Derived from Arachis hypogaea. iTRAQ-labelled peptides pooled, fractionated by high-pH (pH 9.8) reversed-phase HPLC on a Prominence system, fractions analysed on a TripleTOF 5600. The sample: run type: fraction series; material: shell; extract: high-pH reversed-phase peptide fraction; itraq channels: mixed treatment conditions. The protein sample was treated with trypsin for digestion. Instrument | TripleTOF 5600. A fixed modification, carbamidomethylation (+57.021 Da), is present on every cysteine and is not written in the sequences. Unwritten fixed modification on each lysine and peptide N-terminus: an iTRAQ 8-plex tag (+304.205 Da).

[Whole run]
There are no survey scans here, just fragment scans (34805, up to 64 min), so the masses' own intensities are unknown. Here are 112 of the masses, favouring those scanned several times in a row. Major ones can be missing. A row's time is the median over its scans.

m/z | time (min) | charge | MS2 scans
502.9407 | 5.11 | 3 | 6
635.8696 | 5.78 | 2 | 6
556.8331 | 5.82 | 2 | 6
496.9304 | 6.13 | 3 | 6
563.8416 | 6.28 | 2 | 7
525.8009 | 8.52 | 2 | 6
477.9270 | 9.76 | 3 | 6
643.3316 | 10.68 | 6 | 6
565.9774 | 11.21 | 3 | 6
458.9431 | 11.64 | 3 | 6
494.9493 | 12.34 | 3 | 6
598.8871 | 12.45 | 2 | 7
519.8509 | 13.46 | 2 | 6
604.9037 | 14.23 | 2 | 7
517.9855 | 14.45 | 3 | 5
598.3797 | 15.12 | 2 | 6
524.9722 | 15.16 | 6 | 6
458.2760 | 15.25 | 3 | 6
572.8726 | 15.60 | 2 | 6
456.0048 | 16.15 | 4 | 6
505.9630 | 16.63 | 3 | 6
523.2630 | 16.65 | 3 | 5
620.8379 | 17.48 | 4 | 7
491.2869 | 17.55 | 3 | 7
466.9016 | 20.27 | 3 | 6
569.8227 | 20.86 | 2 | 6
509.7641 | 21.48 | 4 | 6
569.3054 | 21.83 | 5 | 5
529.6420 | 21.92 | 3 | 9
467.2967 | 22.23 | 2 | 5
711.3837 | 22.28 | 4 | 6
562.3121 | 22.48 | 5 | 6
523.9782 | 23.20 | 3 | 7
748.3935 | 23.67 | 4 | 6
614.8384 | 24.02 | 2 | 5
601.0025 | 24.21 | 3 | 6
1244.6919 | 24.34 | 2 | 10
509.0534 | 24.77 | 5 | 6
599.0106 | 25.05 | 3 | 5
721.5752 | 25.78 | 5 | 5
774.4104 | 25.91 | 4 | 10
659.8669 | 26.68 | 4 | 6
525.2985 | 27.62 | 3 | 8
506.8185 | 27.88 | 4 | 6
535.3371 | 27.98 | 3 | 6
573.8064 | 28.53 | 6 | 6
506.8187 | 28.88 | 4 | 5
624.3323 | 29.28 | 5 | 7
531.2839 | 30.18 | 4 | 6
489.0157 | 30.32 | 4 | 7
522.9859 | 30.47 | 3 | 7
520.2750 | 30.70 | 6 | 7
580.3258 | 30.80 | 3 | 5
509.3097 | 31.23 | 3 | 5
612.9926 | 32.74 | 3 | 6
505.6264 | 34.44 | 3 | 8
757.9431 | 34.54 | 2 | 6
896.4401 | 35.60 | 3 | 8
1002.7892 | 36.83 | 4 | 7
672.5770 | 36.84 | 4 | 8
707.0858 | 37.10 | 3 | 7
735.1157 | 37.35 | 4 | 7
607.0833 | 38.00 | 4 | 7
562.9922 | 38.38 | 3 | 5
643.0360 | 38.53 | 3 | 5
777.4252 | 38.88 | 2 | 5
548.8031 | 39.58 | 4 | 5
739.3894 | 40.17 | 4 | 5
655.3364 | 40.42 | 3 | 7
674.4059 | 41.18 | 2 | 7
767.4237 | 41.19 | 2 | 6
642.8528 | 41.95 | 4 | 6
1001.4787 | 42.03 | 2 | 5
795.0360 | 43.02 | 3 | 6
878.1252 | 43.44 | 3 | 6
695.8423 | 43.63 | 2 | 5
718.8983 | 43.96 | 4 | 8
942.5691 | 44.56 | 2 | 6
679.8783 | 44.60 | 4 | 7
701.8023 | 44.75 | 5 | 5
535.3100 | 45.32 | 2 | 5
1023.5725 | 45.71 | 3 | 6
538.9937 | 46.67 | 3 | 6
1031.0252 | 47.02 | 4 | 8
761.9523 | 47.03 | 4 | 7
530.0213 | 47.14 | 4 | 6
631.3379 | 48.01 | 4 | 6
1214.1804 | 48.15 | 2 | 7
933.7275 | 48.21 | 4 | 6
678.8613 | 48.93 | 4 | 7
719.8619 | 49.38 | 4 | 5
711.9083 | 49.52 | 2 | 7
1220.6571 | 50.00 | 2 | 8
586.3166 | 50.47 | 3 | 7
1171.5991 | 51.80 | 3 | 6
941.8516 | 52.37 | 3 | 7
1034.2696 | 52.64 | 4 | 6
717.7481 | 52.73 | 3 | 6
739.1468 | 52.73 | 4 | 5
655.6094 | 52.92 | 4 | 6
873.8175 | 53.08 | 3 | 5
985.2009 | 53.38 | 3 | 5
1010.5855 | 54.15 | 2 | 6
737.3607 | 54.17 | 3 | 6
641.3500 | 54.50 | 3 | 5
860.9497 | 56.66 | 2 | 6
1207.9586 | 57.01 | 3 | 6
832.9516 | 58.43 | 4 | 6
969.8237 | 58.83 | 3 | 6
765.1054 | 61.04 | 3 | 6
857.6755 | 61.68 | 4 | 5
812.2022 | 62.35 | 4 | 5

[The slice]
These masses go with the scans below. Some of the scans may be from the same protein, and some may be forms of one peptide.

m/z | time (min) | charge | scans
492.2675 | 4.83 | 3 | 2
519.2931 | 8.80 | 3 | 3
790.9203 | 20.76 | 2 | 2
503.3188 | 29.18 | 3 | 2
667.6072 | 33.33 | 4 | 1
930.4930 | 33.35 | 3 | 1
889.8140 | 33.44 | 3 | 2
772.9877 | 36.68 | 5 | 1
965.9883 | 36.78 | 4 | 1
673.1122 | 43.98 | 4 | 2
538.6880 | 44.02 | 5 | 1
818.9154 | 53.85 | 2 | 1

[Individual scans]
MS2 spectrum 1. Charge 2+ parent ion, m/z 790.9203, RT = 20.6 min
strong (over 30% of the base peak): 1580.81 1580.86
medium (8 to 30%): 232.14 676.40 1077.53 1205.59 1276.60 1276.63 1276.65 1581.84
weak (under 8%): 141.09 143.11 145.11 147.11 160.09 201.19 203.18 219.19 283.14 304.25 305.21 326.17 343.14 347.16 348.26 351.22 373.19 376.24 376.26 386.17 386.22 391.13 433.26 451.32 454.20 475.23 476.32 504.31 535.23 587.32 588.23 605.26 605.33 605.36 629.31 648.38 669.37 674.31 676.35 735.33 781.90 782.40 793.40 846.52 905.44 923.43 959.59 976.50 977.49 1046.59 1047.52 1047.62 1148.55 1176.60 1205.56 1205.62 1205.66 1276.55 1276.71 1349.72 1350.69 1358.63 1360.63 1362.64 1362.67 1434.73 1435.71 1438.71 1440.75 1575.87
What each peak is: 232.14 = y2; 305.21 = cleaved tag; 347.16 = y3; 348.26 = a1; 376.26 = b1; 476.32 = a3; 504.31 = b3; 535.23 = y5; 605.36 = b4; 676.40 = b5; 782.40 = precursor-NH3(2+); 846.52 = b7; 905.44 = y9; 959.59 = b8; 976.50 = y10; 1077.53 = y11; 1148.55 = y12; 1205.59 = y13; 1349.72 = b12
Peptide call: AGATAIGLSGMDGR (99%)
Protein: acetylglutamate kinase (Ahy_B08g089610, A0A444XYC4)

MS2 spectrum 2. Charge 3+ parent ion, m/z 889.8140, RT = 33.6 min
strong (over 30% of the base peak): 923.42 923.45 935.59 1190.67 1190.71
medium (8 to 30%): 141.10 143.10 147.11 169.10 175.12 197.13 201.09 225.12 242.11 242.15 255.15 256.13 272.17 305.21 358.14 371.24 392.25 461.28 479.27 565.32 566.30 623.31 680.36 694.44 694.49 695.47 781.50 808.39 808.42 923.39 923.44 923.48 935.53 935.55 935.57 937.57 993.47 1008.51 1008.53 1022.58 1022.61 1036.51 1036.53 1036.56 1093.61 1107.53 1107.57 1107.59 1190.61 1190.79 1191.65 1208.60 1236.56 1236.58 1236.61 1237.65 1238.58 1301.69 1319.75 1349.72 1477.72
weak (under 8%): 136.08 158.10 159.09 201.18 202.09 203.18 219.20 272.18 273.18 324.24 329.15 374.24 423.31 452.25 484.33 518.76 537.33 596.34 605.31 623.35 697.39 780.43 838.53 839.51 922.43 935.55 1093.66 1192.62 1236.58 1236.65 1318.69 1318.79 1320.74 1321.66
What each peak is: 158.10 = y1-NH3; 175.12 = y1; 255.15 = y2-NH3; 272.17 = y2; 305.21 = cleaved tag; 329.15 = internal SPGS; 358.14 = internal GGQD; 371.24 = y3; 392.25 = b1; 452.25 = internal PGSPL; 479.27 = b2; 484.33 = y4; 566.30 = b3; 680.36 = b5; 781.50 = y7; 808.42 = b6; 838.53 = y8; 923.44 = b7; 935.57 = y9; 1008.53 = a8; 1022.61 = y10; 1036.53 = b8; 1093.66 = y11; 1107.57 = b9; 1190.71 = y12; 1236.61 = b10; 1349.72 = b11; 1477.72 = b12
Peptide call: SSSGGQDIAELQPASPGSPLLVPR (99%)
Protein: 4-hydroxy-3-methylbut-2-en-1-yl diphosphate synthase (ferredoxin), chloroplastic (Ahy_A08g039301, A0A445BVW2)

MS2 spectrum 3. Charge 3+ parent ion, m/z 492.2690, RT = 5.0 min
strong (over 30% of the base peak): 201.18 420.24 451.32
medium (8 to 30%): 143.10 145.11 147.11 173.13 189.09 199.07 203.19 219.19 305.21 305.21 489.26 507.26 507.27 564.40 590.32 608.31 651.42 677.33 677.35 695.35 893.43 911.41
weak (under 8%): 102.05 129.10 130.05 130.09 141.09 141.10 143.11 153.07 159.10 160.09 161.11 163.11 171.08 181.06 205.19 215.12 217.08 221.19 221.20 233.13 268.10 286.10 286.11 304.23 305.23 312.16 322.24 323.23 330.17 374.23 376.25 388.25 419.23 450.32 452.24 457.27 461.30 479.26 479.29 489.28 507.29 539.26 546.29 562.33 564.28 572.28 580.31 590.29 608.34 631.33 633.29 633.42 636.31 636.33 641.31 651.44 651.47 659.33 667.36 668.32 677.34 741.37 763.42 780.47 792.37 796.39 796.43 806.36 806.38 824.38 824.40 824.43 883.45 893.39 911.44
What each peak is: 102.05 = imm E; 305.21 = cleaved tag; 420.24 = b1; 451.32 = y1; 489.26 = b2-H2O; 507.27 = b2; 564.40 = y2; 608.31 = a3; 636.31 = b3; 792.37 = b5-H2O; 893.43 = b6-H2O; 911.44 = b6
Peptide call: DSESSTLK (45%)
Protein: RRM Nup35-type domain-containing protein (Ahy_A07g037344, A0A445CII3), if the peptide is right

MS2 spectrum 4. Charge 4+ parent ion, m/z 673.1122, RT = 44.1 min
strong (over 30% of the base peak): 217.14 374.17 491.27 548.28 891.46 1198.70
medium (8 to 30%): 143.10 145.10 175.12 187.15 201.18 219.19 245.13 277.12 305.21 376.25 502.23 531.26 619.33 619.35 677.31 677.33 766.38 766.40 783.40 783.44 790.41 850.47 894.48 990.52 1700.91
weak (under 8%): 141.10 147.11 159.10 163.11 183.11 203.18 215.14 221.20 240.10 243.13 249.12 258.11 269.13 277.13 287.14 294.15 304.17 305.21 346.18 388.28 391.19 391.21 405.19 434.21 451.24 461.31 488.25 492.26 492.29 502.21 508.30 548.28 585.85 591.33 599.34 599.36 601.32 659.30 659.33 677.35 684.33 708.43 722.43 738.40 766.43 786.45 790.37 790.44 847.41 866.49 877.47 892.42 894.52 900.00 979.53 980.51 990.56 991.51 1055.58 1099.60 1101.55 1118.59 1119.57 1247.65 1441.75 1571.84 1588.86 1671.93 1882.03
What each peak is: 175.12 = y1; 187.15 = internal TL-CO; 215.14 = internal TL; 243.13 = internal LE; 245.13 = internal PF; 249.12 = internal FE-CO; 258.11 = internal EQ; 277.12 = internal FE; 287.14 = y2-NH3; 304.17 = y2; 305.21 = cleaved tag; 374.17 = internal PFE; 376.25 = b1; 434.21 = y3-NH3; 491.27 = b2; 502.23 = internal PFEQ; 531.26 = y4-NH3; 548.28 = y4; 591.33 = a3; 601.32 = b3-H2O; 619.33 = b3; 659.33 = y5-H2O; 677.33 = y5; 766.40 = b4; 786.45 = b8(2+); 790.41 = y6; 850.47 = b9(2+); 891.46 = y7; 900.00 = b10(2+); 990.52 = y8; 1101.55 = y9-NH3; 1118.59 = y9; 1198.70 = b5; 1247.65 = y10; 1571.84 = b8; 1882.03 = b11-H2O
Peptide call: ADQFKPFEQVTLEPFER (99%)
Protein: Mediator of RNA polymerase II transcription subunit 36a (Ahy_A03g016818, A0A445E4F1)

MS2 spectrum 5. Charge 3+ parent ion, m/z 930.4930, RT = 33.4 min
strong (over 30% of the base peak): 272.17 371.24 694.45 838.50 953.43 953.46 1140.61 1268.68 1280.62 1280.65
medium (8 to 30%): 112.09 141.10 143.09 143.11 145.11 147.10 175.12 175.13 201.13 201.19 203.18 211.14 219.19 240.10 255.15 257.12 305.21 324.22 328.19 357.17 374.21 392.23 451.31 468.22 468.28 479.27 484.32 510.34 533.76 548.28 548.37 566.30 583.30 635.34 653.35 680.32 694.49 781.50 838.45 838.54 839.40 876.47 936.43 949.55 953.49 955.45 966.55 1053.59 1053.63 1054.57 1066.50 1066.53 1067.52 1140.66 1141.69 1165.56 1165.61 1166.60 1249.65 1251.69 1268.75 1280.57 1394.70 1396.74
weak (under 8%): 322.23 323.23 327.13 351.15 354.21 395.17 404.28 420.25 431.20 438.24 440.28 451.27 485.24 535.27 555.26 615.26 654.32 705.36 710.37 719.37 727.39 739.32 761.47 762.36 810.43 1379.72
What each peak is: 175.12 = y1; 255.15 = y2-NH3; 272.17 = y2; 305.21 = cleaved tag; 324.22 = internal PLL; 354.21 = y3-NH3; 357.17 = internal QDI; 371.24 = y3; 392.23 = b1; 451.27 = a2; 479.27 = b2; 484.32 = y4; 485.24 = internal DLQQ; 566.30 = b3; 635.34 = b4-H2O; 653.35 = b4; 694.45 = y6; 710.37 = b5; 781.50 = y7; 838.50 = y8; 936.43 = b7-NH3; 949.55 = y9-NH3; 953.46 = b7; 966.55 = y9; 1053.59 = y10; 1066.53 = b8; 1140.61 = y11; 1165.61 = b9; 1251.69 = y12-NH3; 1268.68 = y12; 1280.62 = b10; 1379.72 = y13-NH3; 1396.74 = y13
Peptide call: SSSSGQDIVDLQQSSQGSPLLVPR (99%)
Protein: a variant or close relative of 4-hydroxy-3-methylbut-2-en-1-yl diphosphate synthase (ferredoxin), chloroplastic (Ahy_A08g039301, A0A445BVW2)

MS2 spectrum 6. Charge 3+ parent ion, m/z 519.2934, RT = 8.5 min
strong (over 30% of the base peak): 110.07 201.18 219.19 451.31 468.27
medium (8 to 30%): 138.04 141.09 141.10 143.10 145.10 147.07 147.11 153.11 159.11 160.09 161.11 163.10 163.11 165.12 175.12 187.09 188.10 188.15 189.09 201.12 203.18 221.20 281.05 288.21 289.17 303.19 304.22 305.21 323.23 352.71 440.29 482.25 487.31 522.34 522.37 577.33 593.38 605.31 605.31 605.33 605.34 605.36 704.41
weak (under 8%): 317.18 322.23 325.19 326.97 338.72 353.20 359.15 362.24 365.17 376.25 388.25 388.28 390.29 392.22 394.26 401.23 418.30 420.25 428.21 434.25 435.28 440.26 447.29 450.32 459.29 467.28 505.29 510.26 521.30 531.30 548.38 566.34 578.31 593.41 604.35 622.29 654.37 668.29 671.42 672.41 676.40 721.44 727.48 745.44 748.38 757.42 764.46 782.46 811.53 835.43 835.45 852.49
What each peak is: 110.07 = imm H; 305.21 = cleaved tag; 352.71 = b3(2+); 440.29 = a1; 451.31 = y1; 468.27 = b1; 482.25 = b5(2+); 577.33 = a2; 593.38 = y3; 605.33 = b2; 676.40 = a3; 704.41 = b3; 721.44 = y4; 835.45 = b4; 852.49 = y5
Peptide call: YHVMQAAK (98%)
Protein: pyruvate dehydrogenase (acetyl-transferring) (Ahy_B03g061890, A0A444ZSC1)

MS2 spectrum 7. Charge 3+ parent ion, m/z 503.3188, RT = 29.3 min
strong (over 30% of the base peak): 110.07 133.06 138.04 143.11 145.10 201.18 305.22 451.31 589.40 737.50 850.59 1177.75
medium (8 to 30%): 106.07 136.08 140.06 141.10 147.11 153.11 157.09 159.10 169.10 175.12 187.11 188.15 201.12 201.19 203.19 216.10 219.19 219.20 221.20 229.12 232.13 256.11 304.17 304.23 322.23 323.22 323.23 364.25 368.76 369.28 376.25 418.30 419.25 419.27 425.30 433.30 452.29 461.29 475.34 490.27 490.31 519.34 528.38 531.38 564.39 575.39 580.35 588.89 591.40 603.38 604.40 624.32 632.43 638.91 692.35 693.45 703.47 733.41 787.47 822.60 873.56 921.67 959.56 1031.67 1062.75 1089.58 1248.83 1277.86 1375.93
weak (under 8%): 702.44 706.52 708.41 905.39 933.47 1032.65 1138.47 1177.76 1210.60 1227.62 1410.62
What each peak is: 133.06 = y1; 187.11 = y5(3+); 232.13 = y2; 305.22 = cleaved tag; 475.34 = b3(2+); 589.40 = b5(2+); 737.50 = b1; 822.60 = a2; 850.59 = b2; 921.67 = a3; 1062.75 = b4; 1177.76 = b5; 1375.93 = b7
Peptide call: KLVLDVVN (98%)
Protein: Cytochrome c domain-containing protein (Ahy_A01g004046, A0A445EV57)

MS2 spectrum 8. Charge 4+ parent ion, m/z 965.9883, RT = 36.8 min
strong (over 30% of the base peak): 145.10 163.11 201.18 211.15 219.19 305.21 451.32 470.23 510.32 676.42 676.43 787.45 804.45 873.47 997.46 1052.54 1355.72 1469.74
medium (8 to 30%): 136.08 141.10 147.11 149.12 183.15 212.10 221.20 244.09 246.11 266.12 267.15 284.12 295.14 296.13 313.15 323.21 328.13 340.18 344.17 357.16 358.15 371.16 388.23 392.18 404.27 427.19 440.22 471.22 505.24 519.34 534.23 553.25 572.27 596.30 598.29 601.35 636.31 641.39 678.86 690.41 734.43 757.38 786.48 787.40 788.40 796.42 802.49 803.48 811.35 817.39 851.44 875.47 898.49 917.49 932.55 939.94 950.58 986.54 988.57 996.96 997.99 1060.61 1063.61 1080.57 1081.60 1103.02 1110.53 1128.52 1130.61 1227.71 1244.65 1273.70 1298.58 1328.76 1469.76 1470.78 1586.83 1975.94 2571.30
What each peak is: 136.08 = imm Y; 212.10 = internal PGG; 313.15 = internal PGGT; 392.18 = internal DLY; 451.32 = y1; 676.43 = y3; 787.45 = y4-NH3; 804.45 = b4; 932.55 = y5; 996.96 = b13(2+); 997.46 = b13(2+) M+1; 1063.61 = y6; 1103.02 = b15(2+); 1273.70 = y8; 1355.72 = b8; 1469.76 = b9; 1470.78 = y11-H2O; 1975.94 = b13-NH3
Peptide call: VREDLYFQNYMNDPDAPGGTPIMQQPQK (90%)
Protein: C2H2-type domain-containing protein (Ahy_B08g090203, A0A444XZR6)

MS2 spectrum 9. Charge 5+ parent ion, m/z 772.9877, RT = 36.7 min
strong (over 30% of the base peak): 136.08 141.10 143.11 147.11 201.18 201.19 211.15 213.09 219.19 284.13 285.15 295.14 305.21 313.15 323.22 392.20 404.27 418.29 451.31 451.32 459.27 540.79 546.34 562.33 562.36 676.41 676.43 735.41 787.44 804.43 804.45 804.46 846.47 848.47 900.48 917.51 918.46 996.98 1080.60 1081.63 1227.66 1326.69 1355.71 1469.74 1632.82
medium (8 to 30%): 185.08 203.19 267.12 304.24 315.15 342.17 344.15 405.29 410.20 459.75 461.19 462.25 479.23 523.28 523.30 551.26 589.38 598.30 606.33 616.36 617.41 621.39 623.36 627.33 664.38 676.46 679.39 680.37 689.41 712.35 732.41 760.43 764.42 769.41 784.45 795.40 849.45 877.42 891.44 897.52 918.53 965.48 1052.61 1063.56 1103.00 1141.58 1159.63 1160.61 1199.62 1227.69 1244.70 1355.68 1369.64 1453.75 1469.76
The same neutral mass as scan 8, in a different charge state and at about the same time. Recurring here: scan 8's b4, b8, b9, b15(2+), y1 and y3.
What each peak is: 305.21 = cleaved tag; 313.15 = internal PGGT; 410.20 = internal PGGTP; 451.32 = y1; 459.27 = b5(2+); 523.28 = internal PGGTPI; 598.30 = internal PIMQQ; 676.43 = y3; 679.39 = y9-NH3(2+); 689.41 = b3; 784.45 = y12-H2O(2+); 804.45 = b4; 996.98 = b13(2+); 1063.56 = b6-NH3; 1080.60 = b6; 1103.00 = b15(2+); 1159.63 = y7-NH3; 1227.66 = b7; 1355.71 = b8; 1469.76 = b9; 1632.82 = b10
Peptide call: VREDLYFQNYMNDPDAPGGTPIMQQPQK (90%)
Protein: C2H2-type domain-containing protein (Ahy_B08g090203, A0A444XZR6)

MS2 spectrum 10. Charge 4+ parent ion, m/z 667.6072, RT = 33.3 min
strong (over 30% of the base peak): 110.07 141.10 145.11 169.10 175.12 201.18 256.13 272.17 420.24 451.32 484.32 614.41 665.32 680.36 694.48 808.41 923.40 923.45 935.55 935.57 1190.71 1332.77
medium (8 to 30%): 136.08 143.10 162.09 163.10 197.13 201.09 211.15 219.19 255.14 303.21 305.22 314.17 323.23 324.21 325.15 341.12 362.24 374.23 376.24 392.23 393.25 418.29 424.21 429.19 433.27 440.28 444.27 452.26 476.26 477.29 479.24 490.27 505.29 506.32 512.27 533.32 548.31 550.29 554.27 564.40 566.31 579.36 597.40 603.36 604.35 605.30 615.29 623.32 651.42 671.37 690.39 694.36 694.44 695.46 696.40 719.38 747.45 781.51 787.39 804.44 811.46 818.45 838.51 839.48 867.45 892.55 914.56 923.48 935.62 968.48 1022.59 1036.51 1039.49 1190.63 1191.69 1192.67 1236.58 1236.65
Same neutral mass as scan 2, at another charge and at about the same time. The peaks in common include scan 2's b7, b8, b10, y1, y2, y4, y9 and y12.
What each peak is: 175.12 = y1; 255.14 = y2-NH3; 272.17 = y2; 314.17 = internal IAE; 484.32 = y4; 566.31 = b3; 597.40 = y5; 623.32 = b4; 680.36 = b5; 808.41 = b6; 838.51 = y8; 923.45 = b7; 935.57 = y9; 1022.59 = y10; 1036.51 = b8; 1190.71 = y12; 1236.58 = b10
Peptide call: SSSGGQDIAELQPASPGSPLLVPR (99%)
Protein: 4-hydroxy-3-methylbut-2-en-1-yl diphosphate synthase (ferredoxin), chloroplastic (Ahy_A08g039301, A0A445BVW2)

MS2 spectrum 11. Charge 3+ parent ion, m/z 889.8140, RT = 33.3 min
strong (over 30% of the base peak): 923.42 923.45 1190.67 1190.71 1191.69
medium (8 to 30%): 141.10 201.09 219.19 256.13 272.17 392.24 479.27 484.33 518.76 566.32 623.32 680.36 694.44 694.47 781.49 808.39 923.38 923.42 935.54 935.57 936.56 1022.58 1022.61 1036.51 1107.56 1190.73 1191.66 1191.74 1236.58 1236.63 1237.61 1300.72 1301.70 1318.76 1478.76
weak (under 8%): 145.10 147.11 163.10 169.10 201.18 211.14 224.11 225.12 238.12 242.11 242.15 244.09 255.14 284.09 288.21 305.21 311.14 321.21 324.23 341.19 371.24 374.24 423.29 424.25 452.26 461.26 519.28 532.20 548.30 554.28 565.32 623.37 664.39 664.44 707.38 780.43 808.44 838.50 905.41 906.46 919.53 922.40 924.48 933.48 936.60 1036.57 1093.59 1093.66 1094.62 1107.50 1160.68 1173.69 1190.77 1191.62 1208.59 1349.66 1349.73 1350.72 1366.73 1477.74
The same precursor as scan 2 and at about the same time. Shared peaks include that scan's b12, y2, y3, y4, y7, y9, y10 and y12.
What each peak is: 242.11 = internal SPG; 255.14 = y2-NH3; 272.17 = y2; 371.24 = y3; 392.24 = b1; 423.29 = internal PLLV; 461.26 = b2-H2O; 479.27 = b2; 484.33 = y4; 548.30 = b3-H2O; 566.32 = b3; 623.32 = b4; 680.36 = b5; 694.47 = y6; 781.49 = y7; 923.42 = b7; 935.57 = y9; 1022.61 = y10; 1036.51 = b8; 1107.56 = b9; 1173.69 = y12-NH3; 1190.71 = y12; 1208.59 = a10; 1236.58 = b10; 1300.72 = y13-H2O; 1301.70 = y13-NH3; 1318.76 = y13; 1349.66 = b11; 1477.74 = b12
Peptide call: SSSGGQDIAELQPASPGSPLLVPR (99%)
Protein: 4-hydroxy-3-methylbut-2-en-1-yl diphosphate synthase (ferredoxin), chloroplastic (Ahy_A08g039301, A0A445BVW2)

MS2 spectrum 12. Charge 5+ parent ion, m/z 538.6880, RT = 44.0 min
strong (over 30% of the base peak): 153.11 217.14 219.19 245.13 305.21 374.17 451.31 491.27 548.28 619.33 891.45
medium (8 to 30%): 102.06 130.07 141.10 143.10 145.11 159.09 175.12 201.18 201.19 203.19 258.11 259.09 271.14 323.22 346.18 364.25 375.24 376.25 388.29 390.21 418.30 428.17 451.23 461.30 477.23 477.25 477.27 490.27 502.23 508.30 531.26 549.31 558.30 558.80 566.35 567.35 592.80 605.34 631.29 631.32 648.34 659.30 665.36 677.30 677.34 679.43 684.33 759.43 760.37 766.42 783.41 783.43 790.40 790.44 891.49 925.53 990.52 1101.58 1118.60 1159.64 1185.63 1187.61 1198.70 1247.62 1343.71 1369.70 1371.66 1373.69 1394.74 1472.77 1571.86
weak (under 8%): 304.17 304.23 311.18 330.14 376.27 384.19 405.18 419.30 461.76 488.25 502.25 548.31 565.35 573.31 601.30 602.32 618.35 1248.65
The same neutral mass as scan 4, in a different charge state and at about the same time. The peaks in common include scan 4's y1, y2, y4, y6, y7, y8, y9 and y10.
What each peak is: 175.12 = y1; 304.17 = y2; 305.21 = cleaved tag; 374.17 = internal PFE; 376.25 = b1; 405.18 = internal FEQ; 451.23 = y3; 491.27 = b2; 502.23 = internal PFEQ; 531.26 = y4-NH3; 548.28 = y4; 601.30 = internal PFEQV; 602.32 = b3-NH3; 619.33 = b3; 659.30 = y5-H2O; 790.40 = y6; 891.45 = y7; 891.49 = b10-NH3(2+); 990.52 = y8; 1101.58 = y9-NH3; 1118.60 = y9; 1198.70 = b5; 1247.62 = y10; 1571.86 = b8
Peptide call: ADQFKPFEQVTLEPFER (99%)
Protein: Mediator of RNA polymerase II transcription subunit 36a (Ahy_A03g016818, A0A445E4F1)

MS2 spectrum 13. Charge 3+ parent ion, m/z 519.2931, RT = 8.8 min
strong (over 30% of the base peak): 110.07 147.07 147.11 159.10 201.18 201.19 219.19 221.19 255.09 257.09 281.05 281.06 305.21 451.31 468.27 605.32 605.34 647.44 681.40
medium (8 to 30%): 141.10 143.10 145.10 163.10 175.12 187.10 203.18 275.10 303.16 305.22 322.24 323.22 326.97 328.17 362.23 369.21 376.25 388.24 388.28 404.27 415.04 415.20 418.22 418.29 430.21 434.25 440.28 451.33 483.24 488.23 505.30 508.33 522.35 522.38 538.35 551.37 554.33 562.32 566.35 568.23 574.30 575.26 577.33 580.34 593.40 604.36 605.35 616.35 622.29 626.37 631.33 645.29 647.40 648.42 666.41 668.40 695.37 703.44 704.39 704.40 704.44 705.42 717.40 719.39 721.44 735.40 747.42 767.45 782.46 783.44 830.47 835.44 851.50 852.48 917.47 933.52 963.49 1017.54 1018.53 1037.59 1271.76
Same precursor as scan 6 and at about the same time. Recurring here: scan 6's b1, b2, b3, b4, y1, y3, y4 and y5.
What each peak is: 110.07 = imm H; 418.22 = b4(2+); 440.28 = a1; 451.31 = y1; 468.27 = b1; 522.35 = y2; 577.33 = a2; 593.40 = y3; 605.34 = b2; 703.44 = y4-H2O; 704.40 = b3; 721.44 = y4; 835.44 = b4; 852.48 = y5; 963.49 = b5
Peptide call: YHVMQAAK (99%)
Protein: pyruvate dehydrogenase (acetyl-transferring) (Ahy_B03g061890, A0A444ZSC1)

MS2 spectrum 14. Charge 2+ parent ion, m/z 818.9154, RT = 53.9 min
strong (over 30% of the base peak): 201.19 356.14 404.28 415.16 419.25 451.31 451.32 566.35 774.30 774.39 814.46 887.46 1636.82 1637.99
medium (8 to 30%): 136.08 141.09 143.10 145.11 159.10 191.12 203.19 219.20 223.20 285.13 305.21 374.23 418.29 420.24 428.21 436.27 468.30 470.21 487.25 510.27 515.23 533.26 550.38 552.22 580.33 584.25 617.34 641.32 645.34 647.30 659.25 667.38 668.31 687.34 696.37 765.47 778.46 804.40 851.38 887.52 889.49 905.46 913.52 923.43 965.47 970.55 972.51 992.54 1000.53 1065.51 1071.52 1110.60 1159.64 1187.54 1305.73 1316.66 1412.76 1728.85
What each peak is: nothing assigned
Peptide call: no reliable match

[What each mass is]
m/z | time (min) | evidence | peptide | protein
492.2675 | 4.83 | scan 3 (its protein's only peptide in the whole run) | DSESSTLK (only a guess) | RRM Nup35-type domain-containing protein (A0A445CII3), if the peptide is right (rests on one peptide)
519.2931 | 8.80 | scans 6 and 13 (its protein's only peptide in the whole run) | YHVMQAAK | pyruvate dehydrogenase (acetyl-transferring) (A0A444ZSC1) (rests on one peptide)
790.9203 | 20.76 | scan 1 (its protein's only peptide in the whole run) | AGATAIGLSGMDGR | acetylglutamate kinase (A0A444XYC4) (rests on one peptide)
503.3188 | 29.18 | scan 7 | KLVLDVVN | Cytochrome c domain-containing protein (A0A445EV57)
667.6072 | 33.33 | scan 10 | SSSGGQDIAELQPASPGSPLLVPR | 4-hydroxy-3-methylbut-2-en-1-yl diphosphate synthase (ferredoxin), chloroplastic (A0A445BVW2)
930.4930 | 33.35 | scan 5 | SSSSGQDIVDLQQSSQGSPLLVPR | a variant or close relative of 4-hydroxy-3-methylbut-2-en-1-yl diphosphate synthase (ferredoxin), chloroplastic (A0A445BVW2)
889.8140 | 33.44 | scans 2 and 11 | SSSGGQDIAELQPASPGSPLLVPR | 4-hydroxy-3-methylbut-2-en-1-yl diphosphate synthase (ferredoxin), chloroplastic (A0A445BVW2)
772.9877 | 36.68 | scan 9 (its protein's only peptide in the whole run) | VREDLYFQNYMNDPDAPGGTPIMQQPQK | C2H2-type domain-containing protein (A0A444XZR6) (rests on one peptide)
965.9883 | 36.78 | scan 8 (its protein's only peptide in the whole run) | VREDLYFQNYMNDPDAPGGTPIMQQPQK | C2H2-type domain-containing protein (A0A444XZR6) (rests on one peptide)
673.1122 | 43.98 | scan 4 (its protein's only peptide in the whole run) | ADQFKPFEQVTLEPFER | Mediator of RNA polymerase II transcription subunit 36a (A0A445E4F1) (rests on one peptide)
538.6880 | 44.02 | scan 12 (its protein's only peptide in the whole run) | ADQFKPFEQVTLEPFER | Mediator of RNA polymerase II transcription subunit 36a (A0A445E4F1) (rests on one peptide)
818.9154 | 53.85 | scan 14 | no label | -

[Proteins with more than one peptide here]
- Scans 2, 5, 10 and 11: 2 peptides of 4-hydroxy-3-methylbut-2-en-1-yl diphosphate synthase (ferredoxin), chloroplastic (Ahy_A08g039301, A0A445BVW2) or of its close relatives.